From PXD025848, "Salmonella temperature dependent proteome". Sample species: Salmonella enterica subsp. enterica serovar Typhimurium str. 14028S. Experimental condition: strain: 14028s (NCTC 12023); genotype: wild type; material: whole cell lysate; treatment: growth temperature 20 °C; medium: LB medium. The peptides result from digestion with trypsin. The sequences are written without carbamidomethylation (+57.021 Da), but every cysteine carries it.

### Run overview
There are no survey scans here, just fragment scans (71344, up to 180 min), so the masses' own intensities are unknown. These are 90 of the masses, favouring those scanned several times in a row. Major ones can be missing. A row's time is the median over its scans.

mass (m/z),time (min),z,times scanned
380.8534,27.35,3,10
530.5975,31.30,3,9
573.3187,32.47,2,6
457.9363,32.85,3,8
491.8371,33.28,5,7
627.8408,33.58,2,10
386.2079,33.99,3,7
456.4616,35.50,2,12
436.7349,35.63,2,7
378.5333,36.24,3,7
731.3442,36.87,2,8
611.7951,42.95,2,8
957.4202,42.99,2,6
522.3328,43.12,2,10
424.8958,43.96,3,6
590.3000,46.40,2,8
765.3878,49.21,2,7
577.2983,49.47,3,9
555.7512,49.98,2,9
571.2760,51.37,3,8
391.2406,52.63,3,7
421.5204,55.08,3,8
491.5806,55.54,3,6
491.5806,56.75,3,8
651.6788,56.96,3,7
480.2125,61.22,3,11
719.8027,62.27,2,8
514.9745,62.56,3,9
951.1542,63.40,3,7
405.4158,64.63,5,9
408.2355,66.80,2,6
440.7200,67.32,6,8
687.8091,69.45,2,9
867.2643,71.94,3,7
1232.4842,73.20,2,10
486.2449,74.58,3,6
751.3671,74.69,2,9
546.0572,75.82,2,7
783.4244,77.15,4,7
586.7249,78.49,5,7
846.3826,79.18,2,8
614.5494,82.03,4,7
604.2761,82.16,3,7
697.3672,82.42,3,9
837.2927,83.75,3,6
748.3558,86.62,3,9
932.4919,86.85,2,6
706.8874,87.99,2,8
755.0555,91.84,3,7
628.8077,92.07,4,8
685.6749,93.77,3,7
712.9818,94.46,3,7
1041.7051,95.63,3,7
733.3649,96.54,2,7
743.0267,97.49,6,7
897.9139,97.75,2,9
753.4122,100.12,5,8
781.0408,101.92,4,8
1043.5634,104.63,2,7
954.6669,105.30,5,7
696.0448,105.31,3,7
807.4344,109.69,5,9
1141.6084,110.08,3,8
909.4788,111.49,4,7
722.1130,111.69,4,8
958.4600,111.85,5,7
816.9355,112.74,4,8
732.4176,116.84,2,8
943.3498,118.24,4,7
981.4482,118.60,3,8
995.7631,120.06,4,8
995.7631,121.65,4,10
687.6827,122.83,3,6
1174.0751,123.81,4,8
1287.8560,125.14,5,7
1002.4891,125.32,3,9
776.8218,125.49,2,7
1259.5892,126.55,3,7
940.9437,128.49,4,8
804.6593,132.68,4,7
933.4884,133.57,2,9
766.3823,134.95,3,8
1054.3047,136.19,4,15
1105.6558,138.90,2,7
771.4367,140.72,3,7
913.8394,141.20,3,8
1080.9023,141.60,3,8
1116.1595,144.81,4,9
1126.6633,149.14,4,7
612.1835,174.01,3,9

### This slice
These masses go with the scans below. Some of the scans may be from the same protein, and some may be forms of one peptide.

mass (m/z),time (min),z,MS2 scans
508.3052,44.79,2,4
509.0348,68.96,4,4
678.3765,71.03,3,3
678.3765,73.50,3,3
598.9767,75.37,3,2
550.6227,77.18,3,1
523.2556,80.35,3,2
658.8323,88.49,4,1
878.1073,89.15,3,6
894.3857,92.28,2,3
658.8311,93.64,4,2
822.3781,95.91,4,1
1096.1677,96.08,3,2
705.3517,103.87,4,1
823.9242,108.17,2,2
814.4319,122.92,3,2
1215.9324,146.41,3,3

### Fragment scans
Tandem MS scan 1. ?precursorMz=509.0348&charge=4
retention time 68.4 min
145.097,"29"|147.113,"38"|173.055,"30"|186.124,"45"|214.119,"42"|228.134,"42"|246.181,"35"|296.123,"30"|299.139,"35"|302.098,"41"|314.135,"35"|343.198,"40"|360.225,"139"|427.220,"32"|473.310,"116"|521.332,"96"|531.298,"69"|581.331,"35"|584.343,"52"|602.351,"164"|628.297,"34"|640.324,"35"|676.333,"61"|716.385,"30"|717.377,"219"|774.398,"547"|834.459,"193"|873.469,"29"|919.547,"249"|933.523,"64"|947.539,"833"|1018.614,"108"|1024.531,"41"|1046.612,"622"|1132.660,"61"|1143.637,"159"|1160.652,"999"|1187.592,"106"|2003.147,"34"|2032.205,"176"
Labelled peaks:
mz,ion
147.113,y1
173.055,internal GD
186.124,internal VN-CO
214.119,internal VN
228.134,internal IN
246.181,y2
296.123,internal PSE-H2O
302.098,internal GDE
314.135,internal PSE
343.198,y3-NH3
360.225,y3
427.220,internal PSEI
473.310,y4
521.332,b4
584.343,y5-H2O
602.351,y5
716.385,b13++
717.377,y6
774.398,y7
834.459,b7
873.469,y8
919.547,a8
947.539,b8
1018.614,a9
1046.612,b9
1132.660,a10
1143.637,b10-NH3
1160.652,b10
Candidates, best first:
  RVKHPSEIVNVGDEINVK | 99%
Protein: 30S ribosomal protein S1 (rpsA, A0A0F6AZD0)

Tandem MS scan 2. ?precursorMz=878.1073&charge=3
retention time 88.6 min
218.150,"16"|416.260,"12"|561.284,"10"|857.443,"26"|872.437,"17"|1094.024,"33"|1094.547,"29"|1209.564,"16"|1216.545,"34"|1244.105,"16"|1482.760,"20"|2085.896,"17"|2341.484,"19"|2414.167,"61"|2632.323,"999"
Labelled peaks:
mz,ion
218.150,y2
561.284,y5
857.443,b16++
872.437,precursor-NH3+++
1094.024,b21++
1216.545,b11
Candidates, best first:
  ASEASRDRVEDATLVLSVGDDVEAK | 60%
Protein: 30S ribosomal protein S1 (rpsA, A0A0F6AZD0), if the peptide is right

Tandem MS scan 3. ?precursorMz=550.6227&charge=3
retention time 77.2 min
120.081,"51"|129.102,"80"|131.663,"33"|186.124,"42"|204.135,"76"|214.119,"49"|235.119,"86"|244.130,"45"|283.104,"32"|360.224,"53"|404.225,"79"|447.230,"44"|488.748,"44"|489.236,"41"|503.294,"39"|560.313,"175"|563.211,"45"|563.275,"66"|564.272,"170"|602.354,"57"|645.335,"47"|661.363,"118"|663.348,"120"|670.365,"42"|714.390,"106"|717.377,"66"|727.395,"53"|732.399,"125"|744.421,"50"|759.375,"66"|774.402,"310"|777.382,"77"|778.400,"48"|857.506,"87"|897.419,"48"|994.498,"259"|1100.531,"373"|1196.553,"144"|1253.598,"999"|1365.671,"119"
Against scan 1, this peptide measures about 383.26 Da lighter. Recurring here: that scan's y3, y5, y6 and y7. Moved by the same mass: that scan's b8 to 564.272 (b5 here), b9 to 663.348 (b6 here), b10 to 777.382 (b7 here).
Labelled peaks:
mz,ion
129.102,y1-H2O
235.119,b2
360.224,y3
564.272,b5
602.354,y5
645.335,b6-H2O
663.348,b6
717.377,y6
759.375,b7-H2O
774.402,y7
777.382,b7
Candidates, best first:
  HPSEIVNVGDEINVK | 99%
Protein: 30S ribosomal protein S1 (rpsA, A0A0F6AZD0)
Apparently also in the isolation window: IIREHEDTMAGIVATGVTQR, 4+, precursor 550.04. Ions: y3 404.225, y4 503.294, y5 560.313, y6 661.363, y7 732.399, b8 994.498, b11 1253.598

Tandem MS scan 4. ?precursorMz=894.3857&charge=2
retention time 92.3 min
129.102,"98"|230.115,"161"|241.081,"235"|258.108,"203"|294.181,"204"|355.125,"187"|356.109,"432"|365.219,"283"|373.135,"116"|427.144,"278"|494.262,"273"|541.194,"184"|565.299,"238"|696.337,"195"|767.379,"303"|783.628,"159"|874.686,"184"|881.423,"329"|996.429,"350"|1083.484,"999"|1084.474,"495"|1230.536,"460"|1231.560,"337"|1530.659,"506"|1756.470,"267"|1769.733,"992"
Labelled peaks:
mz,ion
129.102,y1-H2O
230.115,a2
241.081,b2-NH3
258.108,b2
294.181,y2
355.125,b3-H2O
356.109,b3-NH3
365.219,y3
373.135,b3
427.144,b4-NH3
494.262,y4
541.194,b5-NH3
565.299,y5
696.337,y6
767.379,y7
881.423,y8
996.429,y9
1083.484,y10
1230.536,y11
1530.659,y14
Candidates, best first:
  QEDANFSN(+0.98)NAMAEAFK | 90%
  QEDANFSNN(+0.98)AMAEAFK | 5%
The peaks do not settle the modification site.
Protein: 30S ribosomal protein S1 (rpsA, A0A0F6AZD0)

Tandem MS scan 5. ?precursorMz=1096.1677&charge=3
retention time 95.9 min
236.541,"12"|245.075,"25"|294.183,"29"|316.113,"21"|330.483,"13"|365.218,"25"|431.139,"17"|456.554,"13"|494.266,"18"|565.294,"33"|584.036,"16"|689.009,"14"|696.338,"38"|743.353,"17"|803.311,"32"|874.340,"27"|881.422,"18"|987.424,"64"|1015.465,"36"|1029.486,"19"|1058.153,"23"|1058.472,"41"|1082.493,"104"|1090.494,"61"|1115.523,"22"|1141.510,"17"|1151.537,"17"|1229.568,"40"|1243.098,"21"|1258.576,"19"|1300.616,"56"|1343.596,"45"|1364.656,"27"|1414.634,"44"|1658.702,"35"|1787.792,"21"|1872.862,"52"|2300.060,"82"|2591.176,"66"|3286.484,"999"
Compared with scan 4, this peptide measures about 1498.72 Da heavier. Recurring here: that scan's y2, y3, y4, y5, y6 and y8.
Labelled peaks:
mz,ion
245.075,b2
294.183,y2
316.113,b3
365.218,y3
431.139,b4
494.266,y4
565.294,y5
696.338,y6
803.311,b7
874.340,b8
881.422,y8
987.424,b9
1029.486,b19++
1058.472,b10
1082.493,y10
1090.494,precursor-NH3+++
1141.510,b11-H2O
1229.568,y11
1258.576,b12
1343.596,y12
1414.634,y13
1658.702,y15
1872.862,b17
2300.060,y21
2591.176,b24
3286.484,precursor
Candidates, best first:
  DEADEKDAIATVNKQEDANFSNNAMAEAFK | 99%
Protein: 30S ribosomal protein S1 (rpsA, A0A0F6AZD0)

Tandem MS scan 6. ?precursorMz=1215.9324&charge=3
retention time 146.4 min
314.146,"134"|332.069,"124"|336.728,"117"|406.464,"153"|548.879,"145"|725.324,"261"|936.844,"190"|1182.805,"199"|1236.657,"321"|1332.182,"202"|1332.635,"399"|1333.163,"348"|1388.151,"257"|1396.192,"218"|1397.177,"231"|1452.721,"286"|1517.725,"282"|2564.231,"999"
Labelled peaks:
mz,ion
314.146,b3
725.324,b7-NH3
1236.657,y11
1332.182,y25++
1396.192,y26++
1452.721,y27++
2564.231,y24
Candidates, best first:
  NAQGELEIQVGDEVDVALDAVEDGFGETLLSREK | 60%
Protein: 30S ribosomal protein S1 (rpsA, A0A0F6AZD0), if the peptide is right

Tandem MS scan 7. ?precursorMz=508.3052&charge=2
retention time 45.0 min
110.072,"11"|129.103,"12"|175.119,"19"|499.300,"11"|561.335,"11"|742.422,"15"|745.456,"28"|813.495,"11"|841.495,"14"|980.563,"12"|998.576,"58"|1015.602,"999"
Labelled peaks:
mz,ion
175.119,y1
499.300,precursor-H2O++
561.335,y5
742.422,b7
745.456,y7
813.495,a8
841.495,b8
1015.602,precursor
Candidates, best first:
  NRAISLSVR | 90%
Protein: 30S ribosomal protein S1 (rpsA, A0A0F6AZD0)

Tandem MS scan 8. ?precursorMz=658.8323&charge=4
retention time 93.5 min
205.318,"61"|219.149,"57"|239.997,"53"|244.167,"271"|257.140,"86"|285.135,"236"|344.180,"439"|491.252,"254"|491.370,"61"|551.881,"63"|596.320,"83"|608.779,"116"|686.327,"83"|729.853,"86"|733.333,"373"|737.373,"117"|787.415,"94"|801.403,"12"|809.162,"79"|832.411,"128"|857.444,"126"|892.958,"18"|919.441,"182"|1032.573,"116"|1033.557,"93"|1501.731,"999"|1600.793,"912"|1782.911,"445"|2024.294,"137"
Labelled peaks:
mz,ion
608.779,b11++
733.333,y7
832.411,y8
857.444,b16++
919.441,y9
1501.731,b14
1600.793,b15
1782.911,b17-H2O
Candidates, best first:
  ASEASRDRVEDATLVLSVGDDVEAK | 90%
Protein: 30S ribosomal protein S1 (rpsA, A0A0F6AZD0)

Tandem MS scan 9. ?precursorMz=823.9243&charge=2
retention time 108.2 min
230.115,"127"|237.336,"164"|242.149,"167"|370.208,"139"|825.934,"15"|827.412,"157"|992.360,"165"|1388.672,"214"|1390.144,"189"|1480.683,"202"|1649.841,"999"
Labelled peaks:
mz,ion
242.149,b3
370.208,b4
1388.672,y12-NH3
Candidates, best first:
  GLAQSWTELANLESK | 55%
Protein: Uncharacterized protein (CO44_24465, A0A1C0ZF89), if the peptide is right

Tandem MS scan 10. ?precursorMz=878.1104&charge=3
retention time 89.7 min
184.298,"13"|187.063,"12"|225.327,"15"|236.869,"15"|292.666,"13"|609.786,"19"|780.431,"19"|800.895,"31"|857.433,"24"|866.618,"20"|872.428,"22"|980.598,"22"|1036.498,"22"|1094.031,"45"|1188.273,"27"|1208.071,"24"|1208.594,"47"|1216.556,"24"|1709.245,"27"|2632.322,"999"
Labelled peaks:
mz,ion
800.895,b15++
857.433,b16++
872.428,precursor-NH3+++
1036.498,b20++
1094.031,b21++
1208.071,b23++
1216.556,b11
Candidates, best first:
  ASEASRDRVEDATLVLSVGDDVEAK | 90%
Protein: 30S ribosomal protein S1 (rpsA, A0A0F6AZD0)

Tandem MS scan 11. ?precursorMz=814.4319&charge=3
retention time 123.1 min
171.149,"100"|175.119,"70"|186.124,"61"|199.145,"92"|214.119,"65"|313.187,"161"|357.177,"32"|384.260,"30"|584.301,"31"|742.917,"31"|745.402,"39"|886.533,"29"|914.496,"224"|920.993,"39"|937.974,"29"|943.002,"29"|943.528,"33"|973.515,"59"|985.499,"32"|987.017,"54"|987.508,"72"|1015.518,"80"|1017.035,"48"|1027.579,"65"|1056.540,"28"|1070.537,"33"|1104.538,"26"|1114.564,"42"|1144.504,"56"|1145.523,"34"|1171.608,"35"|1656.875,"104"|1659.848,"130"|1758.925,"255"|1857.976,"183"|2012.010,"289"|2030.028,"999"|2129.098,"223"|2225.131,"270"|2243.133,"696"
Labelled peaks:
mz,ion
171.149,a2
175.119,y1
186.124,internal VN-CO
199.145,b2
214.119,internal VN
313.187,b3
584.301,b6
745.402,y5
920.993,y15-NH3++
973.515,y7
987.017,y16++
1015.518,y17++
1056.540,y18-NH3++
1070.537,y8-H2O
1171.608,y20++
1659.848,y13
1758.925,y14
1857.976,y15
2012.010,y17-H2O
2030.028,y17
2129.098,y18
2225.131,y19-H2O
2243.133,y19
Candidates, best first:
  VVNVGDVVEVMVLDIDEERRR | 99%
Protein: 30S ribosomal protein S1 (rpsA, A0A0F6AZD0)

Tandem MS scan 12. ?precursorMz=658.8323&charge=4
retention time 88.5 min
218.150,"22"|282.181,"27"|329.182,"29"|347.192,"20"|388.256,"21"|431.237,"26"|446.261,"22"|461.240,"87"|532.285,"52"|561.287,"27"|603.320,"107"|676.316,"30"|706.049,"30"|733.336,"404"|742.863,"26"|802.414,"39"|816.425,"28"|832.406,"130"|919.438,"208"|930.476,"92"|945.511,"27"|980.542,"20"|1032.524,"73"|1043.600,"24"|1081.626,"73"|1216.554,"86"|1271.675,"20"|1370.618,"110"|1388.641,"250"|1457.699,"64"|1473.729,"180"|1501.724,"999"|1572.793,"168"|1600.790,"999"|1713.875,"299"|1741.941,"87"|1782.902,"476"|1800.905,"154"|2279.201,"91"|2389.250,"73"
The same precursor as scan 8, but 5 min earlier. Shared peaks include that scan's b14, b15, y7, y8 and y9.
Labelled peaks:
mz,ion
218.150,y2
329.182,y3-H2O
347.192,y3
446.261,y4
561.287,y5
676.316,y6
733.336,y7
832.406,y8
919.438,y9
1032.524,y10
1216.554,b11
1370.618,b13-H2O
1388.641,b13
1473.729,a14
1501.724,b14
1572.793,a15
1600.790,b15
1713.875,b16
1782.902,b17-H2O
1800.905,b17
Candidates, best first:
  ASEASRDRVEDATLVLSVGDDVEAK | 99%
Protein: 30S ribosomal protein S1 (rpsA, A0A0F6AZD0)
Apparently also in the isolation window: AKYPDLQIIGGNVATGAGAR, 3+, precursor 658.03. Ions: y5 431.237, y6 532.285, y7 603.320, b7 816.425, y11 930.476

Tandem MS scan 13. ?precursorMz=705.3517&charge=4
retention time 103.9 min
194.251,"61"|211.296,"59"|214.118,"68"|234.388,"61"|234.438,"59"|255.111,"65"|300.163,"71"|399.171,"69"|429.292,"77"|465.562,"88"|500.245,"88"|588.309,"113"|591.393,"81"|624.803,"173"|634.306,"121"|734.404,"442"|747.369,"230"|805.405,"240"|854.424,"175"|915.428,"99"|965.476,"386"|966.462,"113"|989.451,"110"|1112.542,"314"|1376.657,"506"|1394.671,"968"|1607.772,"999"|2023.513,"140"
Labelled peaks:
mz,ion
214.118,internal VN
465.562,b13+++
500.245,b4
624.803,b12-H2O++
734.404,y6
747.369,b14++
965.476,y8
1112.542,y9
1376.657,b13-H2O
1394.671,b13
1607.772,b15
Candidates, best first:
  VERN(+0.98)GSVHIDASQVNVFCAPYDLVK | 85%
Protein: UDP-N-acetylglucosamine 1-carboxyvinyltransferase (murA, P65454)

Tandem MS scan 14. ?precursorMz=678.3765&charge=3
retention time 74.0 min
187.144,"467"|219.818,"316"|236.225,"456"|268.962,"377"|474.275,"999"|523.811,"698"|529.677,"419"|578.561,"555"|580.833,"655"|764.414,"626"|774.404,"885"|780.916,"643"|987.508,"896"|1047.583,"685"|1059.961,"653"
Labelled peaks:
mz,ion
474.275,b8++
523.811,b9++
580.833,b10++
774.404,y7
780.916,b14++
987.508,y9
Candidates, best first:
  RVKHPSEIVNVGDEINVK | 90%
Protein: 30S ribosomal protein S1 (rpsA, A0A0F6AZD0)

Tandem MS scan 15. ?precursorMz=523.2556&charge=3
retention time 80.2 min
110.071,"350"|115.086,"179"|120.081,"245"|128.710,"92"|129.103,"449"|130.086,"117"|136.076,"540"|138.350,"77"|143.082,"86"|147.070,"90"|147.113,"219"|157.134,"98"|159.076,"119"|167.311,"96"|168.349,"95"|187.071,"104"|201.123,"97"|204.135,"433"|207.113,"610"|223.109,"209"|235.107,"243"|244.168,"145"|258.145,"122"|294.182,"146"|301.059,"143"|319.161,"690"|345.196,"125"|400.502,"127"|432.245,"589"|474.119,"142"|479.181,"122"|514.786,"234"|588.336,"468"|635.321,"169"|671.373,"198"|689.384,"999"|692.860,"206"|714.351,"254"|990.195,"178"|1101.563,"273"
Labelled peaks:
mz,ion
129.103,y1-H2O
130.086,y1-NH3
136.076,imm. Y
147.113,y1
159.076,internal TG
187.071,internal DA
201.123,internal TV
204.135,y2
207.113,a2
235.107,b2
258.145,internal VTG
319.161,y3
345.196,y7++
432.245,y4
479.181,b4
588.336,y6
671.373,y7-H2O
689.384,y7
Candidates, best first:
  AYEDAETVTGVIN(+0.98)GK | 99%
Protein: 30S ribosomal protein S1 (rpsA, A0A0F6AZD0)

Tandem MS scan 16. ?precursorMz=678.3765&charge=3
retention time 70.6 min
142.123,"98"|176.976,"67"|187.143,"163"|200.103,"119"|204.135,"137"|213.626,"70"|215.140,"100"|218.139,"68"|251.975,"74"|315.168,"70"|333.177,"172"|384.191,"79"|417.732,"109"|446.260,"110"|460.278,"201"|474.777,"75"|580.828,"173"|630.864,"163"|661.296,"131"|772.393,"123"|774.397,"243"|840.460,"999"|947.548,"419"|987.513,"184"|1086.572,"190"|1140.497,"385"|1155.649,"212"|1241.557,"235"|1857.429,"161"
Same precursor as scan 14, but 3 min earlier. The peaks in common include scan 14's b10++, y7 and y9.
Labelled peaks:
mz,ion
417.732,b7++
580.828,b10++
772.393,b14-NH3++
774.397,y7
947.548,b8
987.513,y9
1086.572,y10
Candidates, best first:
  RVKHPSEIVNVGDEINVK | 90%
Protein: 30S ribosomal protein S1 (rpsA, A0A0F6AZD0)

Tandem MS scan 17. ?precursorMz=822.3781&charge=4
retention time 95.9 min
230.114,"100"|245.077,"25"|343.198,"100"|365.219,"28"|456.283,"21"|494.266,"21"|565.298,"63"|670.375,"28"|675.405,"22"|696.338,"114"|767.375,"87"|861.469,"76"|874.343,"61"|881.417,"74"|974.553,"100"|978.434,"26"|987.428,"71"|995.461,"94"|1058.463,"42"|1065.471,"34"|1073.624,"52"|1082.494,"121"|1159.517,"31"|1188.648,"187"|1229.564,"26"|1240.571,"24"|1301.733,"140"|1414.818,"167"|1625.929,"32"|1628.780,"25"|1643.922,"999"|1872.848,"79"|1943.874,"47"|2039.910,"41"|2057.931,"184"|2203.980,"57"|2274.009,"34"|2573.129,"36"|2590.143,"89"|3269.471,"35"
Same neutral mass as scan 5, at another charge and at about the same time. The peaks in common include scan 5's b17, y3, y4, y5, y6, y8, y10 and y11.
Labelled peaks:
mz,ion
245.077,b2
365.219,y3
494.266,y4
565.298,y5
696.338,y6
767.375,y7
874.343,b8
881.417,y8
978.434,y9-NH3
987.428,b9
995.461,y9
1058.463,b10
1065.471,y10-NH3
1082.494,y10
1159.517,b11
1229.564,y11
1240.571,b12-H2O
1628.780,b15
1872.848,b17
1943.874,b18
2039.910,b19-H2O
2057.931,b19
2274.009,b21-H2O
2573.129,b24-H2O
Candidates, best first:
  DEADEKDAIATVNKQEDANFSNNAMAEAFK | 99%
Protein: 30S ribosomal protein S1 (rpsA, A0A0F6AZD0)
Apparently also in the isolation window: TQLIDVIADKAELSK, 2+, precursor 822.47. Ions: b2 230.114, b3 343.198, b4 456.283, b6 670.375, y6 675.405, y8 861.469, y9 974.553, y10 1073.624, y11 1188.648, y12 1301.733, y13 1414.818

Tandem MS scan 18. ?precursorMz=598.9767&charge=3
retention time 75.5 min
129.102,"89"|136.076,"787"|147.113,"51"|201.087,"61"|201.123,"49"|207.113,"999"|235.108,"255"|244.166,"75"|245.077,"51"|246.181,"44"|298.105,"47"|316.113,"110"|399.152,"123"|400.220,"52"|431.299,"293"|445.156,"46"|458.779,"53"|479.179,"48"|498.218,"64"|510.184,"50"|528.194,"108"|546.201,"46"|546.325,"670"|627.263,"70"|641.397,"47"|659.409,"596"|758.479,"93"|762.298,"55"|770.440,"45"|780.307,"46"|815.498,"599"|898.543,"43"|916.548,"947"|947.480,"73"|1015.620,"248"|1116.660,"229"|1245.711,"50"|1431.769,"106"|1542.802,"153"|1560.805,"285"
Against scan 15, this peptide measures about 227.16 Da heavier. The peaks in common include that scan's b2, b4 and y1. Moved by the same mass: that scan's y2 to 431.299 (y4 here), y3 to 546.325 (y5 here), y4 to 659.409 (y6 here), y6 to 815.498 (y8 here), y7 to 916.548 (y9 here).
Labelled peaks:
mz,ion
129.102,y1-H2O
136.076,imm. Y
147.113,y1
201.087,internal AE
201.123,internal TV
207.113,a2
235.108,b2
245.077,internal ED
246.181,y2
298.105,internal EDA-H2O
316.113,internal EDA
400.220,internal N(+0.98)GKV
431.299,y4
445.156,internal EDAE
458.779,y9++
479.179,b4
546.325,y5
659.409,y6
758.479,y7
762.298,b7-H2O
780.307,b7
815.498,y8
898.543,y9-H2O
916.548,y9
1015.620,y10
1116.660,y11
1245.711,y12
1431.769,y14
1542.802,y15-H2O
1560.805,y15
Candidates, best first:
  AYEDAETVTGVIN(+0.98)GKVK | 99%
Protein: 30S ribosomal protein S1 (rpsA, A0A0F6AZD0)

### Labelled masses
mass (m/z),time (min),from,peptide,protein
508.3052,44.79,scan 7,NRAISLSVR,rpsA
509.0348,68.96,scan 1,RVKHPSEIVNVGDEINVK,rpsA
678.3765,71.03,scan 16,RVKHPSEIVNVGDEINVK,rpsA
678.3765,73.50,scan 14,RVKHPSEIVNVGDEINVK,rpsA
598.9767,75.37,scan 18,AYEDAETVTGVIN(+0.98)GKVK,rpsA
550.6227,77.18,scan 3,HPSEIVNVGDEINVK,rpsA
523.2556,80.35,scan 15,AYEDAETVTGVIN(+0.98)GK,rpsA
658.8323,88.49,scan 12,ASEASRDRVEDATLVLSVGDDVEAK,rpsA
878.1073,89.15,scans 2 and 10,ASEASRDRVEDATLVLSVGDDVEAK,rpsA
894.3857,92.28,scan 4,QEDANFSN(+0.98)NAMAEAFK (site uncertain),rpsA
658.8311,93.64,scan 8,ASEASRDRVEDATLVLSVGDDVEAK,rpsA
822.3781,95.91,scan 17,DEADEKDAIATVNKQEDANFSNNAMAEAFK,rpsA
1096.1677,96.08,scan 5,DEADEKDAIATVNKQEDANFSNNAMAEAFK,rpsA
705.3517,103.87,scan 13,VERN(+0.98)GSVHIDASQVNVFCAPYDLVK,murA
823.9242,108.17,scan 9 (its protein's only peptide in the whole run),GLAQSWTELANLESK (uncertain),"Uncharacterized protein (A0A1C0ZF89), if the peptide is right (rests on one peptide)"
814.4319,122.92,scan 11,VVNVGDVVEVMVLDIDEERRR,rpsA
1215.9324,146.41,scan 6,NAQGELEIQVGDEVDVALDAVEDGFGETLLSREK (uncertain),"rpsA, if the peptide is right"

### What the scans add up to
- Scans 1, 3, 4, 5, 7, 8, 10, 11, 12, 14, 15, 16, 17 and 18: 9 peptides of 30S ribosomal protein S1 (rpsA, A0A0F6AZD0). These scans cover residues 101-117, 227-244, 321-341, 480-504, 512-520 and 523-552 of its 557 residues. Scans 2 and 6 may belong here too.